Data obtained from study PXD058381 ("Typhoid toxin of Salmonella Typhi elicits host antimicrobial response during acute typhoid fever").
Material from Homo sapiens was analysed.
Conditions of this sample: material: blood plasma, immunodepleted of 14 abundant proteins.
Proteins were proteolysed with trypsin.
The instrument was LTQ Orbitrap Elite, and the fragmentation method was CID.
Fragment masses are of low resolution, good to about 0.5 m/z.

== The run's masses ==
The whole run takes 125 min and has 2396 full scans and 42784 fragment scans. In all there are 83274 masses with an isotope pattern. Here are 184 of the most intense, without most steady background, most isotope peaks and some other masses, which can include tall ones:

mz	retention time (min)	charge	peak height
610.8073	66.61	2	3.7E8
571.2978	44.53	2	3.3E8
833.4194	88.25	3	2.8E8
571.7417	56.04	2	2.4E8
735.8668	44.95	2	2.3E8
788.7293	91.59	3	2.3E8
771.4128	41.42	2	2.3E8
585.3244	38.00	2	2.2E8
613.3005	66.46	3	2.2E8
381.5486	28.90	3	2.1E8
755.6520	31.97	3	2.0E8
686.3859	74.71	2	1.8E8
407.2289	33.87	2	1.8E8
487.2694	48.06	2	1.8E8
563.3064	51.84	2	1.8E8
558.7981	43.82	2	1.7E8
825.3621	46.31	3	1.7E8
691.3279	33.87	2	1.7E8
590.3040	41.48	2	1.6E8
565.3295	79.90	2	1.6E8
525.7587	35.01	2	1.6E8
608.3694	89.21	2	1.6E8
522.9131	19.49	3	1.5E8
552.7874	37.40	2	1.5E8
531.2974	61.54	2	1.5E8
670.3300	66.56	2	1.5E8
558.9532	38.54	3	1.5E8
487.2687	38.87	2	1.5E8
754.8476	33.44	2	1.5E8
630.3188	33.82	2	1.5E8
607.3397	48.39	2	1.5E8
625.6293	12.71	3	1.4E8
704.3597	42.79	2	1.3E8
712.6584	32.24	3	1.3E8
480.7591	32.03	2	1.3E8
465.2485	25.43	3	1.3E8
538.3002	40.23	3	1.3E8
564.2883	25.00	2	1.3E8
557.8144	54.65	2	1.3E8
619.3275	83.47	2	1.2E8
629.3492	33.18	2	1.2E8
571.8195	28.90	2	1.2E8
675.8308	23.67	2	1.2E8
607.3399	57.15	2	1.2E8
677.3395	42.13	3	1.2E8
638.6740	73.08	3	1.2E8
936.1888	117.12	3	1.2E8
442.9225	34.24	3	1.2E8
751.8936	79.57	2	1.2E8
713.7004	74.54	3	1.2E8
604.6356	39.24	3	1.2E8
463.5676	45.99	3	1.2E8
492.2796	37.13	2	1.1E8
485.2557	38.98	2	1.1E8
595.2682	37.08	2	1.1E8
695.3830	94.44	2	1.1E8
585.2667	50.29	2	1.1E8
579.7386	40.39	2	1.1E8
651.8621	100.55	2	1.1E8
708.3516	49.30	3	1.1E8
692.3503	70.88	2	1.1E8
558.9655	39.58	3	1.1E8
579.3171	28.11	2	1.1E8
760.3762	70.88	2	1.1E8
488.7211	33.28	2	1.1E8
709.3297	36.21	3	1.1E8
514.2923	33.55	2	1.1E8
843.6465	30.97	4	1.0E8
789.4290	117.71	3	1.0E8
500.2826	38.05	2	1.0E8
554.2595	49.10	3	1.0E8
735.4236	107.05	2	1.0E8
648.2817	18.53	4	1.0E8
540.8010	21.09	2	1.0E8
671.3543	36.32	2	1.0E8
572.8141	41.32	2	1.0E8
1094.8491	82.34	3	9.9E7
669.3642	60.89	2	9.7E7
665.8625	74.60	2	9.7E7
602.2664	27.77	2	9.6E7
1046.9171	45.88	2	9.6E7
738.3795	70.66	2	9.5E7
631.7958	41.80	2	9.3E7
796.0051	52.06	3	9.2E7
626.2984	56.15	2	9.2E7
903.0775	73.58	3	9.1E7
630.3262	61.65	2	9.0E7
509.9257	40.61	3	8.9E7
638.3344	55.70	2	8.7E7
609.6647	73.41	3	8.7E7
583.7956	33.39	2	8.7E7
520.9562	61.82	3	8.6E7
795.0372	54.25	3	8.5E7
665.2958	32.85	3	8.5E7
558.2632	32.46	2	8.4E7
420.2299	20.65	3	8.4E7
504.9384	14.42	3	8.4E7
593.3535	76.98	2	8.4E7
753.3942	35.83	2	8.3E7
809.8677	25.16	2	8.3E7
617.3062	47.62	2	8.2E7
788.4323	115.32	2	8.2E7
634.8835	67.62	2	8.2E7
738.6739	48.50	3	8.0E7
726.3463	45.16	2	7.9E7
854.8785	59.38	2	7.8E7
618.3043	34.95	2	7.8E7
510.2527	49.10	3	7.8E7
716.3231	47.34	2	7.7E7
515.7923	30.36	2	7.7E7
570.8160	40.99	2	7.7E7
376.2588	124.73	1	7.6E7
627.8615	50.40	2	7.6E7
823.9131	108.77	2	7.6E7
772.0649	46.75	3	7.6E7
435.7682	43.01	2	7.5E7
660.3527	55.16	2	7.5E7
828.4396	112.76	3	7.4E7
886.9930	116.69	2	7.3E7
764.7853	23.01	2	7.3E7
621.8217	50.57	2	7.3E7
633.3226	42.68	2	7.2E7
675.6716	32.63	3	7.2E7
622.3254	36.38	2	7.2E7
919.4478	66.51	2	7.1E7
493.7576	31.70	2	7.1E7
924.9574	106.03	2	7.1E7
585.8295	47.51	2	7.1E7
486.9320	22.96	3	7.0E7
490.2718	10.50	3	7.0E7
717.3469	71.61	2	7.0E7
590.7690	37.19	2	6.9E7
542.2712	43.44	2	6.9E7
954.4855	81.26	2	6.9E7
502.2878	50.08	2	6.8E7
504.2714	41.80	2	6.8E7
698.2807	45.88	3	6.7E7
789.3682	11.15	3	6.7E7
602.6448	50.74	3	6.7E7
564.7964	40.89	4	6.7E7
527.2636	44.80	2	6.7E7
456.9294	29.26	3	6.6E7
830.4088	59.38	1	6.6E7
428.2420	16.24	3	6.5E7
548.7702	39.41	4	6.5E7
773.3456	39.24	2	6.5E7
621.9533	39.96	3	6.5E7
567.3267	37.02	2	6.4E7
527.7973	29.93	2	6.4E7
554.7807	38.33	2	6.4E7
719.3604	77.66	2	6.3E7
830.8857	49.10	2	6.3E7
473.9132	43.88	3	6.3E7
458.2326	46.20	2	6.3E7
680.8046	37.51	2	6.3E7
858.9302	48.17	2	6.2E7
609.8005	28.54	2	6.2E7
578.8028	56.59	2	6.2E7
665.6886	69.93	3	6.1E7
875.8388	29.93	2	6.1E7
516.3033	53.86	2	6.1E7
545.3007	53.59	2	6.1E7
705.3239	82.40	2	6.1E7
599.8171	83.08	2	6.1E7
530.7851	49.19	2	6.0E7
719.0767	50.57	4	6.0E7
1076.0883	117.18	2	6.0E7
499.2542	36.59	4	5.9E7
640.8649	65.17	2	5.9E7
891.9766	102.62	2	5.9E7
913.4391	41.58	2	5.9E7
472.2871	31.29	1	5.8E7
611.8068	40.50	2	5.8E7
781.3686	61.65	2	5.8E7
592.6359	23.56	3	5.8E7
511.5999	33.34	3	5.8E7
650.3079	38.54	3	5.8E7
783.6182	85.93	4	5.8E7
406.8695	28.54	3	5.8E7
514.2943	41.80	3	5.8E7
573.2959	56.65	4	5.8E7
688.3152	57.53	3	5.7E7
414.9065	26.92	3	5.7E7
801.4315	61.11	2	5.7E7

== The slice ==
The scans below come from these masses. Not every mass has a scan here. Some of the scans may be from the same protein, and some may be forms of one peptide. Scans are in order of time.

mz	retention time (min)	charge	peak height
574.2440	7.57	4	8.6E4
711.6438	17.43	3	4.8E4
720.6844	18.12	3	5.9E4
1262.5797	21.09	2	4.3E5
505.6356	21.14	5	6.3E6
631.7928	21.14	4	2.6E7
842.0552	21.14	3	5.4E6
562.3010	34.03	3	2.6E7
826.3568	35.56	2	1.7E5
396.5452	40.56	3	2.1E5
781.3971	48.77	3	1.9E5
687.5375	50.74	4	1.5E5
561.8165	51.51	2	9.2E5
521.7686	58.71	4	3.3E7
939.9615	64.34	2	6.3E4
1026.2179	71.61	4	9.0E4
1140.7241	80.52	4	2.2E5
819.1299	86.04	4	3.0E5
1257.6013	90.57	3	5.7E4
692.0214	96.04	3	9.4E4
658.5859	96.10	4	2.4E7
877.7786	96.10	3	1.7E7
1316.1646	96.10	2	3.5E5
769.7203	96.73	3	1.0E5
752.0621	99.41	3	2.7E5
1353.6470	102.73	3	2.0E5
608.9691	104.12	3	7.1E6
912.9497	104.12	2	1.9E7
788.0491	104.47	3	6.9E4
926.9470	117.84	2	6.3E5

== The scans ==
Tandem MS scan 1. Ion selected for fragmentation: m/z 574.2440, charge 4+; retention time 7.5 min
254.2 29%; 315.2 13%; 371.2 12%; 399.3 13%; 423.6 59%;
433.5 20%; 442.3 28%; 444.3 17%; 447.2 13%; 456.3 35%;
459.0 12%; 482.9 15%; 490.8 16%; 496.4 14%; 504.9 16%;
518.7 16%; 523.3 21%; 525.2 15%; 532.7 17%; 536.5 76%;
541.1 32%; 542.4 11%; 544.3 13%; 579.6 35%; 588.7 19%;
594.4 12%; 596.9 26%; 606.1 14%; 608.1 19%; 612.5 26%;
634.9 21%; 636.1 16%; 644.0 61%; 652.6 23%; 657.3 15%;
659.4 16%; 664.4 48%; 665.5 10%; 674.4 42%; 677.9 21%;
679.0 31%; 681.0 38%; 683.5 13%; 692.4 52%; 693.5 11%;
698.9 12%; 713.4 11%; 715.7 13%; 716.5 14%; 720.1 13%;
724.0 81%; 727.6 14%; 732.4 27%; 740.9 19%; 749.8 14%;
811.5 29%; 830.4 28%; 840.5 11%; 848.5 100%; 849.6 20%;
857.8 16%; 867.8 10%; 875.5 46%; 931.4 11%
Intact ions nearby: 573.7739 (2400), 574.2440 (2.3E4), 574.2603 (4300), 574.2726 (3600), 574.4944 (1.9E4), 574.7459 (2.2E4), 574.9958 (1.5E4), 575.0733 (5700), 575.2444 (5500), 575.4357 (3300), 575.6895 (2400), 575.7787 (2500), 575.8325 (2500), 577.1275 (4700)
Ion assignments: 444.3 [y3] | 664.4 [y5] | 848.5 [y7] | 612.5 [y10(2+)] | 692.4 [y11(2+)] | 740.9 [y12(2+)] | 541.1 [y14(3+)] | 875.5 [y15(2+)] | 681.0 [y17(3+)] | 254.2 [b2] | 674.4 [b5] | 456.3 [b8(2+)] | 536.5 [b9(2+)] | 579.6 [b10(2+)] | 644.0 [b11(2+)] | 724.0 [b12(2+)] | 830.4 [y7-H2O] | 399.3 [b3-H2O] | 713.4 [b6-H2O or y18(3+)] | 665.5 [y5 13C] | 849.6 [y7 13C]
Suggested sequence: RPYQEGT(-18.01)PC(+57.02)SQC(+57.02)PSGYHC(+57.02)K (prob. 70%) / RPYQE(-18.01)GTPC(+57.02)SQC(+57.02)PSGYHC(+57.02)K (prob. 10%)
Protein: Peptidase inhibitor 16 (PI16, Q6UXB8)

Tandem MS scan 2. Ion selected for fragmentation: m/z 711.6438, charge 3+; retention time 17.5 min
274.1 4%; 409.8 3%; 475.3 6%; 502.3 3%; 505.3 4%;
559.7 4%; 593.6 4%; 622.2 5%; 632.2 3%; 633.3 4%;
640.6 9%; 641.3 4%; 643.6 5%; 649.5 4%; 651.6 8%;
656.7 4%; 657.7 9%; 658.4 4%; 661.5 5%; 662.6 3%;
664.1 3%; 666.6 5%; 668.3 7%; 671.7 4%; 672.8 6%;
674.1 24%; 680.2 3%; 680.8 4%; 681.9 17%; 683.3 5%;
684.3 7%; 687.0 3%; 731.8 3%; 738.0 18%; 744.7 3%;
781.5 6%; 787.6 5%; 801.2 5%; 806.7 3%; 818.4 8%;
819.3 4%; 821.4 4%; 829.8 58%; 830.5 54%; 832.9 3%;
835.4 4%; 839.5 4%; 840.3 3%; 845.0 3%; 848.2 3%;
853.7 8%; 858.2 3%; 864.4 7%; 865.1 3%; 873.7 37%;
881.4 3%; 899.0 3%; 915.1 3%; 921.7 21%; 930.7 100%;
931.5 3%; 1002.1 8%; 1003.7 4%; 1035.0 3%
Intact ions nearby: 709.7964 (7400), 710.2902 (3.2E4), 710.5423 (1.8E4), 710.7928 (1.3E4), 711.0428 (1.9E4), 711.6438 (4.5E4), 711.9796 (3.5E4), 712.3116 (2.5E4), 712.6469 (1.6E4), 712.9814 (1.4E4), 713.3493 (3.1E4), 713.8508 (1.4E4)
Ion assignments: 818.4 [y7] | 502.3 [y9(2+)] | 738.0 [y13(2+)] | 781.5 [y14(2+)] | 829.8 [y15(2+)] | 873.7 [y16(2+)] | 930.7 [y17(2+)] | 674.1 [y18(3+)] | 274.1 [b2] | 475.3 [b4] | 641.3 [b6-H2O] | 921.7 [y17-H2O(2+) or y17-NH3(2+)] | 819.3 [y7 13C]
Suggested sequence: LC(+57.02)NSPSPQMN(+0.98)GKPC(+57.02)EGEAR (prob. 40%)
Protein: Thrombospondin-1 (THBS1, P07996), if the peptide is right

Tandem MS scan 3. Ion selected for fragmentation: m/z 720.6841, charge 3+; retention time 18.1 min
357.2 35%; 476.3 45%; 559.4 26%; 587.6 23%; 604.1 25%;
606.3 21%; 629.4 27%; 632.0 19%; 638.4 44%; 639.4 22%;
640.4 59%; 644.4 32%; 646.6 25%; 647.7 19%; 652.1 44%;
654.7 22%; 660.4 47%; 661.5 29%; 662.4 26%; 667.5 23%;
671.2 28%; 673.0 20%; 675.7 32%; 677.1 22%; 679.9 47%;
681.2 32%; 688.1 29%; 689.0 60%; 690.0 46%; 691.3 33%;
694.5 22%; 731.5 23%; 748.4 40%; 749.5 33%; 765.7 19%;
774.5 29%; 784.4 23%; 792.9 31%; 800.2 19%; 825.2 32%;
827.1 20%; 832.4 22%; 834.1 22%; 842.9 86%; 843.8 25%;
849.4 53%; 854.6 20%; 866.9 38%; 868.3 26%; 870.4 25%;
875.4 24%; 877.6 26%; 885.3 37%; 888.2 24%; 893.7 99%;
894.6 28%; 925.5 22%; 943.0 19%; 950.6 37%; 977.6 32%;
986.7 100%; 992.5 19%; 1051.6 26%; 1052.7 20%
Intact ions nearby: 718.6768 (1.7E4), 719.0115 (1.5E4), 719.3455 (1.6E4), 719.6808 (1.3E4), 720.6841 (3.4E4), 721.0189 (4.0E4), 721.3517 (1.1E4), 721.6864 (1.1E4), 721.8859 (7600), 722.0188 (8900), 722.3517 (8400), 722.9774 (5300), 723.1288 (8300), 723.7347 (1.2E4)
Ion assignments: 748.4 [y7] | 849.4 [y8] | 950.6 [y9] | 1051.6 [y10] | 792.9 [y16(2+)] | 893.7 [y18(2+)] | 943.0 [y19(2+)] | 629.4 [y19(3+)] | 986.7 [y20(2+)] | 357.2 [b4-H2O] | 559.4 [b6-H2O] | 660.4 [b7-H2O] | 992.5 [b11-H2O] | 877.6 [b19-H2O(2+)] | 476.3 [y4 or b5] | 834.1 [b18-H2O(2+) or y17-H2O(2+)] | 842.9 [y17(2+) or b18(2+)] | 1052.7 [y10 13C]
Suggested sequence: STSVTTTSSASVTTTSNASGR(+0.98)R (prob. 85%)
Protein: Keratin, type I cytoskeletal 13 (KRT13, P13646) (or a close relative), a common contaminant

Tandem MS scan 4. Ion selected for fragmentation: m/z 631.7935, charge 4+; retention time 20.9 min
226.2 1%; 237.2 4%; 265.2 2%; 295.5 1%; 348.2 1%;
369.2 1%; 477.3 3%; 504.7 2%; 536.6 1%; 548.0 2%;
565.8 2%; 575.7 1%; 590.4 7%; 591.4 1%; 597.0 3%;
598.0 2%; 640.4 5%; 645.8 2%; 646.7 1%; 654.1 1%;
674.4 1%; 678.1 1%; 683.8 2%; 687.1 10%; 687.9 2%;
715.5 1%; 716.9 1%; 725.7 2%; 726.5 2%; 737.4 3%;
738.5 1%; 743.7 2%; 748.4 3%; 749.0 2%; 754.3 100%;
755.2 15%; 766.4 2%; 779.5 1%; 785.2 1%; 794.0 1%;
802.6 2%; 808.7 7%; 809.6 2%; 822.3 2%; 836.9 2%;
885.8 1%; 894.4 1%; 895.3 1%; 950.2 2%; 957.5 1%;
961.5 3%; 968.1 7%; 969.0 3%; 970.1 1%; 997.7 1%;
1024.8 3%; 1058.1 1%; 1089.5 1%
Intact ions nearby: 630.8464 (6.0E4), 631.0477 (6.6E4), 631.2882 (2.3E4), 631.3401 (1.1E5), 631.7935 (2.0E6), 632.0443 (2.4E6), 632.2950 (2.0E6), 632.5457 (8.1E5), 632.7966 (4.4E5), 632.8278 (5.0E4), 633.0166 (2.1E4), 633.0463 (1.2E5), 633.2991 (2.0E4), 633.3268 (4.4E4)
Ion assignments: 477.3 [y4] | 590.4 [y5] | 737.4 [y6] | 565.8 [y14(3+)] | 687.1 [y17(3+)] | 754.3 [y19(3+)] | 808.7 [y20(3+)] | 968.1 [b16(2+)] | 1024.8 [b17(2+)] | 237.2 [a2] | 591.4 [y5 13C] | 738.5 [y6 13C]
Suggested sequence: TYSDHPEKVNKDDEEFIESNK (prob. 90%)
Protein: Ceruloplasmin (CP, P00450)

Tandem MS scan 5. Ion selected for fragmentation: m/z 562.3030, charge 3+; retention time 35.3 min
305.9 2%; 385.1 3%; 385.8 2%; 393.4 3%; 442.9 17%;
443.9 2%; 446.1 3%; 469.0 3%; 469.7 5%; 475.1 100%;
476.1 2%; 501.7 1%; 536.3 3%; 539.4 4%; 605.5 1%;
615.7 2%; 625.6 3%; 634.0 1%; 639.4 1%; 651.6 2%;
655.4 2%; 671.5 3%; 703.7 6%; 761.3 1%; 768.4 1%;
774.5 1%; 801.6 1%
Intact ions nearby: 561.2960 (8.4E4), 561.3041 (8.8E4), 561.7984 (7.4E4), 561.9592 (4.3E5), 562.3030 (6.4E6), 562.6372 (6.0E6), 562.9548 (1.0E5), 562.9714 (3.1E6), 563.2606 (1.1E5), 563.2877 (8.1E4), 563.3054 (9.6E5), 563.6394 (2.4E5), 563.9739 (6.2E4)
Ion assignments: 475.1 [y4] | 671.5 [b6] | 655.4 [b12(2+)] | 476.1 [y4 13C]
Suggested sequence: C(+57.02)RSLGPKPVSQVSNR (prob. 70%)
Protein: Putative uncharacterized protein COL25A1-DT (COL25A1-DT, Q6ZST2), if the peptide is right

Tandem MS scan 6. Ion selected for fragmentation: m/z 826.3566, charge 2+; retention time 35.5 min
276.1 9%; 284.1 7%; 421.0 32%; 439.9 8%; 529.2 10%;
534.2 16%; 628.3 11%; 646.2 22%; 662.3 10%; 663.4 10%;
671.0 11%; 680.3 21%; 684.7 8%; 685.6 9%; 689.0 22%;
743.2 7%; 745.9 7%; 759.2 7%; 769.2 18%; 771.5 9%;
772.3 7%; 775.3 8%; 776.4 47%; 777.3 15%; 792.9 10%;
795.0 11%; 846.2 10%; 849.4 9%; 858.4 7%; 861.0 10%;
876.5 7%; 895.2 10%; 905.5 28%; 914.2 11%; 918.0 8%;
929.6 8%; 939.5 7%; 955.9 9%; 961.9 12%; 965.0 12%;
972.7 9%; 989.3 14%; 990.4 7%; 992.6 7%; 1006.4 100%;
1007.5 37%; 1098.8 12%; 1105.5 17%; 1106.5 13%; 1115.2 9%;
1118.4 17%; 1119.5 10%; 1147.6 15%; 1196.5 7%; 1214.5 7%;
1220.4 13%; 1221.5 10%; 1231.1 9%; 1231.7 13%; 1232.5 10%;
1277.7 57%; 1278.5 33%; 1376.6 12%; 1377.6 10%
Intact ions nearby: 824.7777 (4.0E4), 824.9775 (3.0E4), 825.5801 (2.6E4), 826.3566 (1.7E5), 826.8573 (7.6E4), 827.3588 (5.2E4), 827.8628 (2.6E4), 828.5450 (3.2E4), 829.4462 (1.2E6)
Ion assignments: 421.0 [y3] | 534.2 [y4] | 662.3 [y5] | 776.4 [y6] | 905.5 [y7] | 1006.4 [y8] | 1105.5 [y9] | 1220.4 [y10] | 1277.7 [y11] | 1376.6 [y12] | 689.0 [y12(2+)] | 276.1 [b2] | 646.2 [b6] | 876.5 [b8] | 1118.4 [b10] | 759.2 [y6-NH3] | 529.2 [b5-H2O] | 628.3 [b6-H2O] | 858.4 [b8-H2O] | 1214.5 [b11-NH3] | 777.3 [y6 13C] | 1007.5 [y8 13C] | 1106.5 [y9 13C] | 1119.5 [b10 13C] | 1221.5 [y10 13C] | 1278.5 [y11 13C] | 1377.6 [y12 13C]
Suggested sequence: DC(+57.02)VGDVTENQIC(+57.02)NK (prob. 99%)
Protein: Thrombospondin-1 (THBS1, P07996)

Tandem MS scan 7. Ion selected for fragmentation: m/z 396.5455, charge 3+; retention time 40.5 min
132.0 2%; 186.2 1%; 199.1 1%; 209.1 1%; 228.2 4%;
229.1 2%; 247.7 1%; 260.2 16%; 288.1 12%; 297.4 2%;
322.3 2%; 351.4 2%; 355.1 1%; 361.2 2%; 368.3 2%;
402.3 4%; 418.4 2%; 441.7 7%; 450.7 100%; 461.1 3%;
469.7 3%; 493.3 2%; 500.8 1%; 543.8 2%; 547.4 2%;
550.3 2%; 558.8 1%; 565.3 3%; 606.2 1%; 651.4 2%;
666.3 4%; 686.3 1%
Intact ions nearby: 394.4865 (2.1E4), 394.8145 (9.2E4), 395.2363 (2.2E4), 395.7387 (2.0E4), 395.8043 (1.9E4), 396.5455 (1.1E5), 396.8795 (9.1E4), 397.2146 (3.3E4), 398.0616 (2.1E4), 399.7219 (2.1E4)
Ion assignments: none
Suggested sequence: unknown

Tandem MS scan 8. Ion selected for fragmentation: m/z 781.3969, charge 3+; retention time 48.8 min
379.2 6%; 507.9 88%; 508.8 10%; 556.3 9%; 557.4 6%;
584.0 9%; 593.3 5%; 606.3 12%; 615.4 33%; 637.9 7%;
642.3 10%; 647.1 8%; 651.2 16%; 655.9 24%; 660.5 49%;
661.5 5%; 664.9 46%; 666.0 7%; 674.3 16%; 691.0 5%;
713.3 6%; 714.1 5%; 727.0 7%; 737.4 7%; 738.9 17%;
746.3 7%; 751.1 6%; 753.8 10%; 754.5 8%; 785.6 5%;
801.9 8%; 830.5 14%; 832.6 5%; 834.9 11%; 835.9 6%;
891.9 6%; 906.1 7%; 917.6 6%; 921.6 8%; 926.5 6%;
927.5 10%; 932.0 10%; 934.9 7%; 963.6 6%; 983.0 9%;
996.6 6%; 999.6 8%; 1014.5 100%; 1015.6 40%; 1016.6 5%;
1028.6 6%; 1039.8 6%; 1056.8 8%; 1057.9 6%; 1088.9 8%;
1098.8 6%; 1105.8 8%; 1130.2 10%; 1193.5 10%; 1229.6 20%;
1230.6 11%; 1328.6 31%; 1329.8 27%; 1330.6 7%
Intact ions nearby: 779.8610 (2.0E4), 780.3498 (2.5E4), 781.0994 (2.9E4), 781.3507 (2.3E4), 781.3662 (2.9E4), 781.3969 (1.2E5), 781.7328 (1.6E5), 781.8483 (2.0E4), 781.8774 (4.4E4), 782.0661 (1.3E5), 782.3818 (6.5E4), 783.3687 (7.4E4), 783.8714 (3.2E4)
Ion assignments: 674.3 [y6] | 830.5 [y8] | 917.6 [y9] | 1014.5 [y10] | 507.9 [y10(2+)] | 1229.6 [b12] | 1328.6 [b13] | 664.9 [b13(2+)] | 713.3 [b14(2+)] | 834.9 [b17(2+)] | 1098.8 [b22(2+)] | 556.3 [y5-NH3] | 996.6 [y10-H2O] | 655.9 [b13-H2O(2+)] | 1015.6 [y10 13C] | 1230.6 [b12 13C] | 1329.8 [b13 13C]
Suggested sequence: (+27.99)-VTTVASHTSDSDVPSGVTEVVVK (prob. 60%) / VTTVASHTS(+27.99)DSDVPSGVTEVVVK (prob. 5%) / VTTVAS(+27.99)HTSDSDVPSGVTEVVVK (prob. 5%) / VT(+27.99)TVASHTSDSDVPSGVTEVVVK (prob. 5%)
Protein: Clusterin (CLU, P10909), if the peptide is right

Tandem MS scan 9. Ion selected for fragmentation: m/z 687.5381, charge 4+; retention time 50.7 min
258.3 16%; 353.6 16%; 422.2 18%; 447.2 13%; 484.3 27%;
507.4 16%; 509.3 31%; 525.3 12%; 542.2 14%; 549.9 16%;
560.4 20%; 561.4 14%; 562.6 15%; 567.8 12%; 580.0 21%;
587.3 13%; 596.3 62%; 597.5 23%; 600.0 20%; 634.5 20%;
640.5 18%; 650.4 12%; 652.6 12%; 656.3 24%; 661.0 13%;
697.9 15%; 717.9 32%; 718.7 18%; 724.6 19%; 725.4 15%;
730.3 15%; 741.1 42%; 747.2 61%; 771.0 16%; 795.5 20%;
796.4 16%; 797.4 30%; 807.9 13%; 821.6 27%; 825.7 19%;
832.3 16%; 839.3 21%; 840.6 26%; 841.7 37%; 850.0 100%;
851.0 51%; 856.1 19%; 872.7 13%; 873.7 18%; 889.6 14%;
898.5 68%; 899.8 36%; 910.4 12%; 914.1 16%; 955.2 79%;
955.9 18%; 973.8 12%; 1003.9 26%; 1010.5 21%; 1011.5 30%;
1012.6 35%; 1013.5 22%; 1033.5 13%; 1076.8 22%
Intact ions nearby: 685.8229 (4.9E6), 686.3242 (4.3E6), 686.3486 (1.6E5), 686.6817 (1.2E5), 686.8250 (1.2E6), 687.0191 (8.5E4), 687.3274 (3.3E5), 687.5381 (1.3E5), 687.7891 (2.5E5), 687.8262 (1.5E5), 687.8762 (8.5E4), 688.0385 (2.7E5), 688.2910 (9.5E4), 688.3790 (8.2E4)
Ion assignments: 422.2 [y3] | 509.3 [y4] | 596.3 [y5] | 839.3 [y7] | 525.3 [y9(2+)] | 825.7 [y14(2+)] | 549.9 [b9(2+)] | 850.0 [b14(2+)] | 898.5 [b15(2+)] | 955.2 [b16(2+)] | 1012.6 [b17(2+)] | 1076.8 [b18(2+)] | 747.2 [b19(3+)] | 597.5 [y5 13C]
Suggested sequence: EHLDMC(+57.02)QALSC(+57.02)HTDPLDQSSC(+57.02)SR (prob. 90%)
Protein: A disintegrin and metalloproteinase with thrombospondin motifs 13 (ADAMTS13, Q76LX8)

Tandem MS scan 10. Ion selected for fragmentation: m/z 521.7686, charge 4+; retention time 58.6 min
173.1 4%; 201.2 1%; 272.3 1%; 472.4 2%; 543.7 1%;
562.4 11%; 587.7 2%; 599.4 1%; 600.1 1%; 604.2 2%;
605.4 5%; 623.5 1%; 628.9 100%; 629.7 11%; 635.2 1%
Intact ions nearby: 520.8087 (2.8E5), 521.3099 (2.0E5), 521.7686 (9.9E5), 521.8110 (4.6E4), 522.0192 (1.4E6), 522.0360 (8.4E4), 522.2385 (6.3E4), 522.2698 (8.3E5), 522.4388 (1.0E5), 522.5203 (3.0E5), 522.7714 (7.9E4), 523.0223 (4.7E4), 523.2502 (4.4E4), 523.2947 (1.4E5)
Ion assignments: 628.9 [b5] | 629.7 [b5 13C]
Suggested sequence: (+42.01)-MRPDSPTMAAPAESLRRR (prob. 90%)
Protein: Lipase maturation factor 1 (LMF1, Q96S06)

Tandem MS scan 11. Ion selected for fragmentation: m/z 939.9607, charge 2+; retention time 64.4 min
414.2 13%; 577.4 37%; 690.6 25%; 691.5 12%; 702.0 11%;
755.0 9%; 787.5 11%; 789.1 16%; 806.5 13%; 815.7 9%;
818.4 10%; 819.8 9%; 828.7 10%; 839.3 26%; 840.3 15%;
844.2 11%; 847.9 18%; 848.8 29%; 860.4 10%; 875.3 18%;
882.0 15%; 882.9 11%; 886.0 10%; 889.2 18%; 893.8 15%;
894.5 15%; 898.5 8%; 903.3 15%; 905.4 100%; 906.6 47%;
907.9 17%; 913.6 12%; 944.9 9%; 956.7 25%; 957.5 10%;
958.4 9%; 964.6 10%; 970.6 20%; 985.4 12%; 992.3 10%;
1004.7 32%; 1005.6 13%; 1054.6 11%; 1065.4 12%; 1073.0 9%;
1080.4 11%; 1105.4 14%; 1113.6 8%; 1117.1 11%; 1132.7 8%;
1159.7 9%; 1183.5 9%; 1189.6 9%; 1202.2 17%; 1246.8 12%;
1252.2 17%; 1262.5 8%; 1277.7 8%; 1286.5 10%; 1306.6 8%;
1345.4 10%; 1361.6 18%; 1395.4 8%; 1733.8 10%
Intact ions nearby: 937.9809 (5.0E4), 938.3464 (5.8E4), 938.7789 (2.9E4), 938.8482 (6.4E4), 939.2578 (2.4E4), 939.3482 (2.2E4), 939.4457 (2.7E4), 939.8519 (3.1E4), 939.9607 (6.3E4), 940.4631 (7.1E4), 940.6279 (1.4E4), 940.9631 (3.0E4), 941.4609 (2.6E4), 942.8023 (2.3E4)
Ion assignments: 577.4 [y5] | 690.6 [y6] | 818.4 [y7] | 905.4 [y8] | 1004.7 [y9] | 1132.7 [y10] | 1246.8 [y11] | 1361.6 [y12] | 755.0 [y13(2+)] | 847.9 [y15(2+)] | 875.3 [b8] | 1189.6 [b11] | 691.5 [y6 13C] | 906.6 [y8 13C] | 1005.6 [y9 13C]
Suggested sequence: AIGEM(+15.99)DNQVSQLTSELK (prob. 99%)
Protein: Collectin-11 (COLEC11, Q9BWP8)

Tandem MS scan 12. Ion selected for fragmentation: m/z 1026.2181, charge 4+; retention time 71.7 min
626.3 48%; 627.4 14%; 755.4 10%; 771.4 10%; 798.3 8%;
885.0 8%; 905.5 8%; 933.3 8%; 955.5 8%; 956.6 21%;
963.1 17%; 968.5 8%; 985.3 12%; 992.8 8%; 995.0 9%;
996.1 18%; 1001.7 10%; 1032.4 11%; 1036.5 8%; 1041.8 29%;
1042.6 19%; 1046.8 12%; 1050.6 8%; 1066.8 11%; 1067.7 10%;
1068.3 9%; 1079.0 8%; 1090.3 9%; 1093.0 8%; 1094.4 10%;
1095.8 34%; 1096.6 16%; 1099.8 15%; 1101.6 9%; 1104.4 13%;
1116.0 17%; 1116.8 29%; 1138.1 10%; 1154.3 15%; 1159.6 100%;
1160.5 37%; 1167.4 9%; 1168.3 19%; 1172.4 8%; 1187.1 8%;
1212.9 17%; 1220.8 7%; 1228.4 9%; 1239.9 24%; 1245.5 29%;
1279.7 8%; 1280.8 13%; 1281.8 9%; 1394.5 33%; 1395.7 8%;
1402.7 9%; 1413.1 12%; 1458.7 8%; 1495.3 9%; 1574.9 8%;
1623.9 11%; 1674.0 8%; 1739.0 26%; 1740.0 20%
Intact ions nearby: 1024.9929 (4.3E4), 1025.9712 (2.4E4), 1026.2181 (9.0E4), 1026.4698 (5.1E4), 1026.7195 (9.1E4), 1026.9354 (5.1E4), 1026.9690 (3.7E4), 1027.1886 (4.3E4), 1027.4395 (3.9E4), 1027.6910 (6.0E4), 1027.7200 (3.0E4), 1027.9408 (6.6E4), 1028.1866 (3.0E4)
Ion assignments: 626.3 [y5] | 755.4 [y6] | 955.5 [y8] | 1095.8 [y19(2+)] | 1239.9 [y21(2+)] | 1739.0 [y30(2+)] | 1279.7 [b12] | 1394.5 [b13] | 956.6 [b17(2+)] | 985.3 [b18(2+)] | 1041.8 [b19(2+)] | 1090.3 [b20(2+)] | 1168.3 [b21(2+)] | 1458.7 [b26(2+)] | 1674.0 [b30(2+)] | 1032.4 [b19-H2O(2+)] | 627.4 [y5 13C]
Suggested sequence: AHGEDDGEEILLDTQC(+57.02)QGLPRPEPQEAC(+57.02)SLEPC(+57.02)PPR selected as M+1 (prob. 90%)
Protein: A disintegrin and metalloproteinase with thrombospondin motifs 13 (ADAMTS13, Q76LX8)

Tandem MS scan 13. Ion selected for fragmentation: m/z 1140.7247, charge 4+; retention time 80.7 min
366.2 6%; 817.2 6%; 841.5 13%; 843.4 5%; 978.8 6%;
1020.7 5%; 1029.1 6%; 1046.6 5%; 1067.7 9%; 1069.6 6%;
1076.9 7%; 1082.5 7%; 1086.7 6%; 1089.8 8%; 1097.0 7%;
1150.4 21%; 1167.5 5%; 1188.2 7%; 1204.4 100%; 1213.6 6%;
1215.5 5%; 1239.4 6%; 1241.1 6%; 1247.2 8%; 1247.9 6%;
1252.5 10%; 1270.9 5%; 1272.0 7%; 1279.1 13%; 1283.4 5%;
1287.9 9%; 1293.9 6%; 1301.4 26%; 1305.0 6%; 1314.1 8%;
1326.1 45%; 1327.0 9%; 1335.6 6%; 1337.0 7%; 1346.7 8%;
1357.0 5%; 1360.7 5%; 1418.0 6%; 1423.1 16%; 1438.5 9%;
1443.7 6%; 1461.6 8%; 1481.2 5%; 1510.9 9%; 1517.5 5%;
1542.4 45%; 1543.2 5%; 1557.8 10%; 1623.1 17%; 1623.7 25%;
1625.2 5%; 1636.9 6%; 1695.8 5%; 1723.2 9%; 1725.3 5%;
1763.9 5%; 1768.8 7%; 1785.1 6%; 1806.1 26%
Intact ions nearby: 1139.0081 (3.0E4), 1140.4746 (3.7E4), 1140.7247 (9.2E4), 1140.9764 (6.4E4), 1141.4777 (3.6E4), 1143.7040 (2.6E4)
Ion assignments: none
Suggested sequence: unknown

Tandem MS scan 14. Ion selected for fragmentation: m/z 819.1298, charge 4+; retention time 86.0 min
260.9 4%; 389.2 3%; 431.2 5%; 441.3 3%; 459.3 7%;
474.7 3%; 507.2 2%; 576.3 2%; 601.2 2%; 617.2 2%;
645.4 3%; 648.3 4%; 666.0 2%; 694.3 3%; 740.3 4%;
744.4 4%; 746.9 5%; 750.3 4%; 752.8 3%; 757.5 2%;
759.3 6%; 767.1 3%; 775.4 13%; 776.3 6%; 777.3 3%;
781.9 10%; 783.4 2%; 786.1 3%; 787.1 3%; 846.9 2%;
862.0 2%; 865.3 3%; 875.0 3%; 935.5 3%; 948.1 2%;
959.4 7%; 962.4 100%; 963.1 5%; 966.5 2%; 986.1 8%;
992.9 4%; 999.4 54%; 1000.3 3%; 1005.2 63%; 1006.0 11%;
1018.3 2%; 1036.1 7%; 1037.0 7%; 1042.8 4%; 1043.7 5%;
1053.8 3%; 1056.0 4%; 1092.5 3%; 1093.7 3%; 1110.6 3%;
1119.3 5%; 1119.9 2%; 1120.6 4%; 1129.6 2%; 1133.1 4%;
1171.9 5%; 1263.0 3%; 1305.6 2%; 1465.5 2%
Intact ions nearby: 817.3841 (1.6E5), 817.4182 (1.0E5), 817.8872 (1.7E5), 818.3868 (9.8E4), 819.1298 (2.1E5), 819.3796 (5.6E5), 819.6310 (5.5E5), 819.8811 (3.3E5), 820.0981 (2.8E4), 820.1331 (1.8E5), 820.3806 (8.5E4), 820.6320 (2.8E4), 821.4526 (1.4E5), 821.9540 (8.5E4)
Ion assignments: 962.4 [y9] | 1120.6 [y11] | 775.4 [b13(2+)] | 875.0 [b16(2+)] | 1005.2 [b19(2+)]
Suggested sequence: RTEPVALEHERC(+57.02)AAAGSSSSGSAAAALDADC(+57.02)R (prob. 90%)
Protein: Lysophosphatidylserine lipase ABHD12 (ABHD12, Q8N2K0)

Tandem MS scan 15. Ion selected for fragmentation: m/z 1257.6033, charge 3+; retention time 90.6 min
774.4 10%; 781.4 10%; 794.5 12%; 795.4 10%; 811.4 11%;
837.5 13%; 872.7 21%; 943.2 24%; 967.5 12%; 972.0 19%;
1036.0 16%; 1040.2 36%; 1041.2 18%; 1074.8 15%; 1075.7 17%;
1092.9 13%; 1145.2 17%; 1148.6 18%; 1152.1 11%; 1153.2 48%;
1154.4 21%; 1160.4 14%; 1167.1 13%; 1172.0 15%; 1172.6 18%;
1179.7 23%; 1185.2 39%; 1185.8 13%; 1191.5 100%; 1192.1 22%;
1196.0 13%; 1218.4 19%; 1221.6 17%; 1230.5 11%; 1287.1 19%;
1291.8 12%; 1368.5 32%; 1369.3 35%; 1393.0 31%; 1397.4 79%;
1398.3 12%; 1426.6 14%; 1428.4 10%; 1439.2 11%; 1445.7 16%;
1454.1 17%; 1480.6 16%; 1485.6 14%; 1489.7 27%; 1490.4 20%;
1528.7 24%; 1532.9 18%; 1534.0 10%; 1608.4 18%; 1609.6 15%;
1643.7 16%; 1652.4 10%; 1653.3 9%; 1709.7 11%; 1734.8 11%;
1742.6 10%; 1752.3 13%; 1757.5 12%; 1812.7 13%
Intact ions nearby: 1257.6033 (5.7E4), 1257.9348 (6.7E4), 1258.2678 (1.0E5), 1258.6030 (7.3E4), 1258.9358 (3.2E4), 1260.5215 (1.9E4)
Ion assignments: 872.7 [y8] | 1074.8 [y10] | 1036.0 [y18(2+)] | 1148.6 [y20(2+)] | 1230.5 [y21(2+)] | 1287.1 [y22(2+)] | 1528.7 [y28(2+)] | 1608.4 [y29(2+)] | 1757.5 [y32(2+)] | 1192.1 [b23(2+)] | 1185.2 [b33(3+) or y33-H2O(3+)]
Suggested sequence: SLGPNSC(+57.02)SANGPGLYLIHGPNLYC(+47.98)YSDVEKLNAAK (prob. 35%)
Protein: Hemopexin (HPX, P02790), if the peptide is right

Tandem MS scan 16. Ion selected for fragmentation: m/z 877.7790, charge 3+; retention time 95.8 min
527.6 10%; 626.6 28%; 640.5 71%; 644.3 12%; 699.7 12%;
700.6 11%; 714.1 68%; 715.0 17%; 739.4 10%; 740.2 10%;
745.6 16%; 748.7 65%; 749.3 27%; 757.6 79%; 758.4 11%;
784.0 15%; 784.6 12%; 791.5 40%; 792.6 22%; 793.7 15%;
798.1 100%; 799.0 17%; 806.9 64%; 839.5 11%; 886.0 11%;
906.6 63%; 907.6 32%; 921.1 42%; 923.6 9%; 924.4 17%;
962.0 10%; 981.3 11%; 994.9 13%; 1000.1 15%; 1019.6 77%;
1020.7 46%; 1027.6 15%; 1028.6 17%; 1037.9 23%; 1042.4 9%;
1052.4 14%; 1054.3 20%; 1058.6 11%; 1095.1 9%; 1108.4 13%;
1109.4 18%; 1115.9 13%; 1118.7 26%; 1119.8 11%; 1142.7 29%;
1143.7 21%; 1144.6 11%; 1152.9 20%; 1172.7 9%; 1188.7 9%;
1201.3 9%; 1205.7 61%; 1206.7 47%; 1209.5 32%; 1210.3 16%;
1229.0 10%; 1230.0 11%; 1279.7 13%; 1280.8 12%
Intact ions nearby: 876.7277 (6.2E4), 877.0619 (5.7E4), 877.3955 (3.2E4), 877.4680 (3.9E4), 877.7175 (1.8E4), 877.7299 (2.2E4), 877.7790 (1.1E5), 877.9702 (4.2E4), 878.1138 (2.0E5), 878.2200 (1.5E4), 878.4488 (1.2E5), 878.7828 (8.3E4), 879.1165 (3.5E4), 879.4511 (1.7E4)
Ion assignments: 644.3 [y5] | 791.5 [y6] | 906.6 [y7] | 1019.6 [y8] | 1118.7 [y9] | 1205.7 [y10] | 745.6 [y12(2+)] | 981.3 [y16(2+)] | 1037.9 [y17(2+)] | 1095.1 [y18(2+)] | 1152.9 [y19(2+)] | 1209.5 [y20(2+)] | 1027.6 [b9] | 1142.7 [b10] | 1279.7 [b11] | 640.5 [b11(2+)] | 714.1 [b12(2+)] | 757.6 [b13(2+)] | 806.9 [b14(2+)] | 921.1 [b16(2+)] | 1115.9 [b19(2+)] | 1172.7 [b20(2+)] | 1188.7 [y10-NH3] | 748.7 [b13-H2O(2+)] | 798.1 [b14-H2O(2+)] | 792.6 [y6 13C] | 907.6 [y7 13C] | 1020.7 [y8 13C] | 1119.8 [y9 13C] | 1143.7 [b10 13C] | 1206.7 [y10 13C] | 1280.8 [b11 13C]
Suggested sequence: TILDDLRAEDHFSVIDFNQNIR (prob. 99%)
Protein: Inter-alpha-trypsin inhibitor heavy chain H2 (ITIH2, P19823)

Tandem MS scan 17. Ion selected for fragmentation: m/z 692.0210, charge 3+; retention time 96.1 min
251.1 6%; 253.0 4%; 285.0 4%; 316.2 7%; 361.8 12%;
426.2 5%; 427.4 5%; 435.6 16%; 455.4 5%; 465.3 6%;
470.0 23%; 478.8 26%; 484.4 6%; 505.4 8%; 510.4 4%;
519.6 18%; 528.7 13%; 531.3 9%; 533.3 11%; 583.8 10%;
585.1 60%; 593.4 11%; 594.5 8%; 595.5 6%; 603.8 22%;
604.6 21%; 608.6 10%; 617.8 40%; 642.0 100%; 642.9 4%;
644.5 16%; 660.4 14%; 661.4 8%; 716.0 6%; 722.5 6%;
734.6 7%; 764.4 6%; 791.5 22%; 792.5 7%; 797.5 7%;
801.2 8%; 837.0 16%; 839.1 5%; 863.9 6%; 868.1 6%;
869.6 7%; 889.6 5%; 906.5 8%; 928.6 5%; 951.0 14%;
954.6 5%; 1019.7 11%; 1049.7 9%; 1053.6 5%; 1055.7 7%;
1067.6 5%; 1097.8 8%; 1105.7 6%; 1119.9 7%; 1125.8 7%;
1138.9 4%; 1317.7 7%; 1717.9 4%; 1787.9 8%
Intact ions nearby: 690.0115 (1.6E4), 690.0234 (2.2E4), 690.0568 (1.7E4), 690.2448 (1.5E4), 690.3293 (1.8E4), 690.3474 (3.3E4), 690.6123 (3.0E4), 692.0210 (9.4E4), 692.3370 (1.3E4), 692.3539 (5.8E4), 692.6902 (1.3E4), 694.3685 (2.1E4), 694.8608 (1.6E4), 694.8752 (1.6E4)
Against scan 16, the neutral mass is about 557.27 Da lighter. Shared peaks include scan 16's y5, y6, y7 and y8. Shifted by that mass, divided by the ion's charge: that scan's b11 to 722.5 (b6 here), b11(2+) to 361.8 (b6(2+) here), b12(2+) to 435.6 (b7(2+) here), b13(2+) to 478.8 (b8(2+) here), b14(2+) to 528.7 (b9(2+) here).
Ion assignments: 644.5 [y5] | 791.5 [y6] | 906.5 [y7] | 1019.7 [y8] | 510.4 [y8(2+)] | 603.8 [y10(2+)] | 722.5 [b6] | 361.8 [b6(2+)] | 869.6 [b7] | 435.6 [b7(2+)] | 478.8 [b8(2+)] | 1055.7 [b9] | 528.7 [b9(2+)] | 585.1 [b10(2+)] | 642.0 [b11(2+)] | 716.0 [b12(2+)] | 837.0 [b14(2+)] | 889.6 [y7-NH3] | 1787.9 [y15-NH3] | 470.0 [b8-H2O(2+)] | 792.5 [y6 13C]
Suggested sequence: LRAEDHFSVIDFNQNIR (prob. 99%)
Protein: Inter-alpha-trypsin inhibitor heavy chain H2 (ITIH2, P19823)

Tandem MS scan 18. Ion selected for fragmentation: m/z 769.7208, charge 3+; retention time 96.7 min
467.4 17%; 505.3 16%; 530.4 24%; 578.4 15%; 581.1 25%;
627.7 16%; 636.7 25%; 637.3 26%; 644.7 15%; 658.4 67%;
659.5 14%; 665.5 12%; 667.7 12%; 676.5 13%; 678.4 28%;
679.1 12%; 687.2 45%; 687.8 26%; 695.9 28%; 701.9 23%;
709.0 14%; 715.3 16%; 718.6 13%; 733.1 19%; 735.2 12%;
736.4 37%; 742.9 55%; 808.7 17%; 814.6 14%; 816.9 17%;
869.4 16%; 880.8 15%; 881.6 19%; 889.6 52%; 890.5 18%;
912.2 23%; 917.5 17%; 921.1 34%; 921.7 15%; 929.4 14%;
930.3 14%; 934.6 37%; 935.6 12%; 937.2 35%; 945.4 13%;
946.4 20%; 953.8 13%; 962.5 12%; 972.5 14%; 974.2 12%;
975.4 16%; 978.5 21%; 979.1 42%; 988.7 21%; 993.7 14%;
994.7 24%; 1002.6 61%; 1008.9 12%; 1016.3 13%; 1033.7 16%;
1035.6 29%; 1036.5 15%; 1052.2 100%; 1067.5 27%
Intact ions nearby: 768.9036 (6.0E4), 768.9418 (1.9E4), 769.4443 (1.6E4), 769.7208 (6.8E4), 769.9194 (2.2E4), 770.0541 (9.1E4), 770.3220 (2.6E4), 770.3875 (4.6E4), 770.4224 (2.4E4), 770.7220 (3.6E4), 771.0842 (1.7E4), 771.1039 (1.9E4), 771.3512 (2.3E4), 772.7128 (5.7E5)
Ion assignments: 530.4 [y4] | 658.4 [y5] | 934.6 [y7] | 1035.6 [y8] | 921.1 [y15(2+)] | 978.5 [y16(2+)] | 1052.2 [y17(2+)] | 687.2 [b12(2+)] | 889.6 [b15(2+)] | 1002.6 [b17(2+)] | 917.5 [y7-NH3] | 937.2 [b16-H2O(2+)] | 678.4 [b6 or b12-H2O(2+)] | 659.5 [y5 13C] | 935.6 [y7 13C] | 1036.5 [y8 13C]
Suggested sequence: GFFDPNTHENLTYLQLLER (prob. 99%)
Protein: Plectin (PLEC, Q15149) (or a close relative)

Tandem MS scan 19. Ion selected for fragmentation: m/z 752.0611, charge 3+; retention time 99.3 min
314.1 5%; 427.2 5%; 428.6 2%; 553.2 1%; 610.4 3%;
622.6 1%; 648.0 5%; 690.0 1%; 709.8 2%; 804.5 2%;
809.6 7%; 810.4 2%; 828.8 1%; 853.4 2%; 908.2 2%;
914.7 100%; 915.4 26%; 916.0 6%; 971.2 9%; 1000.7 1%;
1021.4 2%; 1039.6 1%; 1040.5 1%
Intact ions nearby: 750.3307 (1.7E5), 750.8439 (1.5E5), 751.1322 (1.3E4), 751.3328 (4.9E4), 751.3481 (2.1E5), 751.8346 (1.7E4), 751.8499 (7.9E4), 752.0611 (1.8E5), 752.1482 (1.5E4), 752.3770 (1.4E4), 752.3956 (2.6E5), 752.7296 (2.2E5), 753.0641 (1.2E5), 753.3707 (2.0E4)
Ion assignments: 809.6 [y14(2+)] | 914.7 [y16(2+)] | 610.4 [y16(3+)] | 971.2 [y17(2+)] | 648.0 [y17(3+)] | 314.1 [b3] | 427.2 [b4]
Suggested sequence: (+27.99)-GEVLPLPEANFPSFPLPHHK (prob. 35%)
Protein: Histidine-rich glycoprotein (HRG, P04196), if the peptide is right

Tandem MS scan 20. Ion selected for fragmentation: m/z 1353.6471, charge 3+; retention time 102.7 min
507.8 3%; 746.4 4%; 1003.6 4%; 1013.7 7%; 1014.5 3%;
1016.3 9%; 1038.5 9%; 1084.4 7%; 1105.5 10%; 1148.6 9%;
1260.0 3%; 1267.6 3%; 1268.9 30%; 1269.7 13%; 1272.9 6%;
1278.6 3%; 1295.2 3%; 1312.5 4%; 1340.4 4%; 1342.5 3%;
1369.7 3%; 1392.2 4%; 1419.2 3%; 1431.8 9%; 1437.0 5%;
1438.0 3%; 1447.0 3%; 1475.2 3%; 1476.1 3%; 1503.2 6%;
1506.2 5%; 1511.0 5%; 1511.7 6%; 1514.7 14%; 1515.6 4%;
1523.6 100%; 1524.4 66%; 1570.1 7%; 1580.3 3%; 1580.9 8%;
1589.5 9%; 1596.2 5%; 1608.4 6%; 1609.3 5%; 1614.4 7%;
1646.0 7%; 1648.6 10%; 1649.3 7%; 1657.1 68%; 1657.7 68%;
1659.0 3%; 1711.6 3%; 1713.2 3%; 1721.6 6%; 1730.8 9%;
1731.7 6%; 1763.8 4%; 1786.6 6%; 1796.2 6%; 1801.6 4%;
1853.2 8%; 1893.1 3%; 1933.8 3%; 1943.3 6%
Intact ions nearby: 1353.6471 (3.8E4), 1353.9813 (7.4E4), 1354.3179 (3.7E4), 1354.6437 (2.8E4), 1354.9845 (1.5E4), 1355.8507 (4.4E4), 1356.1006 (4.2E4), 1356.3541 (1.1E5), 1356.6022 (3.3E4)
Ion assignments: 1038.5 [y9] | 1148.6 [y19(2+)] | 1268.9 [y22(2+)] | 1431.8 [y25(2+)] | 1475.2 [y26(2+)] | 1523.6 [y27(2+)] | 1016.3 [y27(3+)] | 1657.7 [y30(2+)] | 1105.5 [y30(3+)] | 1730.8 [y31(2+)] | 1853.2 [y33(2+)] | 746.4 [b6] | 1013.7 [b9] | 1763.8 [b17] | 1893.1 [b18] | 1589.5 [b29(2+)] | 1646.0 [b30(2+)] | 1514.7 [y27-H2O(2+)] | 1648.6 [y30-H2O(2+) or y30-NH3(2+)] | 1014.5 [b9 13C]
Suggested sequence: LLQDEFPGIPSPLDAAVEC(+57.02)HR(+0.98)GEC(+57.02)QAEGVLFFQGDR (prob. 55%) / LLQDEFPGIPSPLDAAVEC(+57.02)HRGEC(+57.02)Q(+0.98)AEGVLFFQGDR (prob. 10%)
Protein: Hemopexin (HPX, P02790), if the peptide is right

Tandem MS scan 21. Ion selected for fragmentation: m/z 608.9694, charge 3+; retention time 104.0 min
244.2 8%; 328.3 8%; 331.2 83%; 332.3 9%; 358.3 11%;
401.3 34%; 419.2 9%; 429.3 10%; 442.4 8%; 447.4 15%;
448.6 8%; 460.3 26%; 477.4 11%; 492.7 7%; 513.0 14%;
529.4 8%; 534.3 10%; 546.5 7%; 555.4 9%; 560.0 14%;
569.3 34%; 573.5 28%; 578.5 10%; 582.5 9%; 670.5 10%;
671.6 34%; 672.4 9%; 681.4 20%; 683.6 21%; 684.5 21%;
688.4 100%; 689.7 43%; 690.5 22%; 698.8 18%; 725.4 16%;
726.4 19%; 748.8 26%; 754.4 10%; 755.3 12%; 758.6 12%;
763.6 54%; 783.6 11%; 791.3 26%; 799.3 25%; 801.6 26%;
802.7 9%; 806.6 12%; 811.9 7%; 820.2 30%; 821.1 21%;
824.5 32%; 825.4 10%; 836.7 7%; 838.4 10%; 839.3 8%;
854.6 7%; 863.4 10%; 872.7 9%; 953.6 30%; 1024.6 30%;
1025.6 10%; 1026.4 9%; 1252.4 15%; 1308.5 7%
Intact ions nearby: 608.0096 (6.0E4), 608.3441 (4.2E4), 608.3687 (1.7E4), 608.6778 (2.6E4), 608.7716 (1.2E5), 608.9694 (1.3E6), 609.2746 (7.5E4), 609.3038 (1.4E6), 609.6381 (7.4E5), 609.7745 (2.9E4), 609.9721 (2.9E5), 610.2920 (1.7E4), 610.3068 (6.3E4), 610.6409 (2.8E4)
Ion assignments: 244.2 [y2] | 331.2 [y3] | 460.3 [y4] | 573.5 [y5] | 688.4 [y6] | 801.6 [y7] | 401.3 [y7(2+)] | 872.7 [y8] | 689.7 [y12(2+)] | 763.6 [y13(2+)] | 820.2 [y14(2+)] | 447.4 [b4] | 725.4 [b6] | 824.5 [b7] | 953.6 [b8] | 477.4 [b8(2+)] | 1024.6 [b9] | 513.0 [b9(2+)] | 569.3 [b10(2+)] | 683.6 [b12(2+)] | 791.3 [b14(2+)] | 442.4 [y4-H2O] | 555.4 [y5-H2O] | 854.6 [y8-H2O] | 754.4 [y13-H2O(2+)] | 429.3 [b4-H2O] | 802.7 [y7 13C] | 825.4 [b7 13C] | 1025.6 [b9 13C]
Suggested sequence: ADLFYDVEALDLESPK (prob. 99%)
Protein: Histidine-rich glycoprotein (HRG, P04196)

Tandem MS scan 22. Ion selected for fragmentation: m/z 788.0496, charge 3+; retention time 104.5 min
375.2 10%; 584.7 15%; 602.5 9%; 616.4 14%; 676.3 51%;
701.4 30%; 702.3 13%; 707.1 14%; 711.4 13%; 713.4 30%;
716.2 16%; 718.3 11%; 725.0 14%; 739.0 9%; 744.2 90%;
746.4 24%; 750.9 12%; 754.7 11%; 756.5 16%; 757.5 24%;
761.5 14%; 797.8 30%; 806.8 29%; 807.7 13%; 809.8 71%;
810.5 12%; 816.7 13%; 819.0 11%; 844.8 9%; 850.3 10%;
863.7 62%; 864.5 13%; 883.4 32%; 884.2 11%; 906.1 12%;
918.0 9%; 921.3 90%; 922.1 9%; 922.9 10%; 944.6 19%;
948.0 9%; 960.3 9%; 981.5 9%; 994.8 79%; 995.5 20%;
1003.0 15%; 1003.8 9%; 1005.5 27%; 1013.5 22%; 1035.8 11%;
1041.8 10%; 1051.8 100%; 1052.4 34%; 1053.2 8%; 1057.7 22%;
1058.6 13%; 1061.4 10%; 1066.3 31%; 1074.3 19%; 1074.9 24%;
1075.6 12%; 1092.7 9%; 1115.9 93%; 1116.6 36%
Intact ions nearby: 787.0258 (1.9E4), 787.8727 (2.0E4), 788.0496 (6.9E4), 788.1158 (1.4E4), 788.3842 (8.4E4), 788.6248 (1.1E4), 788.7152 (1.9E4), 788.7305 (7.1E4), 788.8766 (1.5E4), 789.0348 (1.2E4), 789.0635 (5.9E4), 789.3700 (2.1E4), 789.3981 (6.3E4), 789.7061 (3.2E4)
Against scan 16, this peptide measures about 269.19 Da lighter. The peaks in common include scan 16's b13(2+), b14(2+), b16(2+) and b19(2+). Shifted by that mass: that scan's y5 to 375.2 (y3 here).
Ion assignments: 375.2 [y3] | 757.5 [b13(2+)] | 806.8 [b14(2+)] | 863.7 [b15(2+)] | 921.3 [b16(2+)] | 994.8 [b17(2+)] | 1051.8 [b18(2+)] | 1115.9 [b19(2+)] | 744.2 [b19(3+)] | 810.5 [b7-NH3]
Suggested sequence: TILDDLRAEDHFSVIDFNQN (prob. 99%)
Protein: Inter-alpha-trypsin inhibitor heavy chain H2 (ITIH2, P19823)

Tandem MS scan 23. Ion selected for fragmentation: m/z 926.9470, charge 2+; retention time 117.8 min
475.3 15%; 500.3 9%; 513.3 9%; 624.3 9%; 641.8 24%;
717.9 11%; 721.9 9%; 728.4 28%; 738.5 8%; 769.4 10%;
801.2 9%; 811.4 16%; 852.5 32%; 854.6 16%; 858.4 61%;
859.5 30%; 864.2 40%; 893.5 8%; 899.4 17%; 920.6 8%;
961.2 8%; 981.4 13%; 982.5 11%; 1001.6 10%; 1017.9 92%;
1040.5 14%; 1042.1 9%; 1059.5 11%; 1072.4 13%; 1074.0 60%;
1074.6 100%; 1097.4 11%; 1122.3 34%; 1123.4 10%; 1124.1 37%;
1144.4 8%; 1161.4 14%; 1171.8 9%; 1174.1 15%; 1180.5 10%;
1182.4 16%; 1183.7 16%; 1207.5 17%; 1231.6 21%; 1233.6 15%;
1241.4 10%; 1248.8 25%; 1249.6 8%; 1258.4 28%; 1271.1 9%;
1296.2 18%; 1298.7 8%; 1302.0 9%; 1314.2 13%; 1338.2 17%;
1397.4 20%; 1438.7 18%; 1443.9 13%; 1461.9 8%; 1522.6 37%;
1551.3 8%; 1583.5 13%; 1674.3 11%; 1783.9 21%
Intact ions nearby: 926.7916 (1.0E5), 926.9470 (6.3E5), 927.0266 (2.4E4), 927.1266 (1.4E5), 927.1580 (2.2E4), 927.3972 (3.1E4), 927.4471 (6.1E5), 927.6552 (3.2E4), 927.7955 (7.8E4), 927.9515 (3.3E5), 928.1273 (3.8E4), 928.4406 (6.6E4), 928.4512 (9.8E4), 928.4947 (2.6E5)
Ion assignments: none
Suggested sequence: none found

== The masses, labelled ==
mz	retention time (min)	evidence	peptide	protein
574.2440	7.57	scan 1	RPYQEGT(-18.01)PC(+57.02)SQC(+57.02)PSGYHC(+57.02)K (site uncertain)	PI16
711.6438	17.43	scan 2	LC(+57.02)NSPSPQMN(+0.98)GKPC(+57.02)EGEAR (only a guess)	THBS1, if the peptide is right
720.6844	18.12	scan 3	STSVTTTSSASVTTTSNASGR(+0.98)R	KRT13 (or a close relative), a contaminant
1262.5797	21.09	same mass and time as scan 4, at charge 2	TYSDHPEKVNKDDEEFIESNK	CP
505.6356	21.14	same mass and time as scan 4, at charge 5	TYSDHPEKVNKDDEEFIESNK	CP
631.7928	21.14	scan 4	TYSDHPEKVNKDDEEFIESNK	CP
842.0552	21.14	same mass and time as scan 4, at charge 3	TYSDHPEKVNKDDEEFIESNK	CP
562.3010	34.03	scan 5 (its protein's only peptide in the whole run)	C(+57.02)RSLGPKPVSQVSNR (uncertain)	COL25A1-DT, if the peptide is right (rests on one peptide)
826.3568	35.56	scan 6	DC(+57.02)VGDVTENQIC(+57.02)NK	THBS1
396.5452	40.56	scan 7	unknown	-
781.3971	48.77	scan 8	(+27.99)-VTTVASHTSDSDVPSGVTEVVVK (uncertain)	CLU, if the peptide is right
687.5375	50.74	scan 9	EHLDMC(+57.02)QALSC(+57.02)HTDPLDQSSC(+57.02)SR	ADAMTS13
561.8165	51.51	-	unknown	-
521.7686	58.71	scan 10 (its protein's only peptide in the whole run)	(+42.01)-MRPDSPTMAAPAESLRRR	LMF1 (rests on one peptide)
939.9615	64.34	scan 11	AIGEM(+15.99)DNQVSQLTSELK	COLEC11
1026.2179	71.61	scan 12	AHGEDDGEEILLDTQC(+57.02)QGLPRPEPQEAC(+57.02)SLEPC(+57.02)PPR selected as M+1	ADAMTS13
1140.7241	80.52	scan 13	unknown	-
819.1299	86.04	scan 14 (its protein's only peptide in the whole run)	RTEPVALEHERC(+57.02)AAAGSSSSGSAAAALDADC(+57.02)R	ABHD12 (rests on one peptide)
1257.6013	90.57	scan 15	SLGPNSC(+57.02)SANGPGLYLIHGPNLYC(+47.98)YSDVEKLNAAK (only a guess)	HPX, if the peptide is right
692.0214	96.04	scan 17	LRAEDHFSVIDFNQNIR	ITIH2
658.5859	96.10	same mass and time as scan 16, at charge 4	TILDDLRAEDHFSVIDFNQNIR	ITIH2
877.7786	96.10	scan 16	TILDDLRAEDHFSVIDFNQNIR	ITIH2
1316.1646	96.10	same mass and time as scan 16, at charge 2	TILDDLRAEDHFSVIDFNQNIR	ITIH2
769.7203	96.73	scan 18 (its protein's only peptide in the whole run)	GFFDPNTHENLTYLQLLER	PLEC (or a close relative) (rests on one peptide)
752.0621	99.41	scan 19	(+27.99)-GEVLPLPEANFPSFPLPHHK (only a guess)	HRG, if the peptide is right
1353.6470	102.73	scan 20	LLQDEFPGIPSPLDAAVEC(+57.02)HR(+0.98)GEC(+57.02)QAEGVLFFQGDR (uncertain)	HPX, if the peptide is right
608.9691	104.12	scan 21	ADLFYDVEALDLESPK	HRG
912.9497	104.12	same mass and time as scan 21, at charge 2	ADLFYDVEALDLESPK	HRG
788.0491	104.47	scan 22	TILDDLRAEDHFSVIDFNQN	ITIH2
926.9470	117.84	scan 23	unknown	-

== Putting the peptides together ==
- Scans 9 and 12: 2 peptides of A disintegrin and metalloproteinase with thrombospondin motifs 13 (ADAMTS13, Q76LX8). These scans cover residues 327-349 and 980-1015 of its 1427 residues.
- Scans 16, 17 and 22: 3 peptides of Inter-alpha-trypsin inhibitor heavy chain H2 (ITIH2, P19823). These scans cover residues 335-356 of its 946 residues.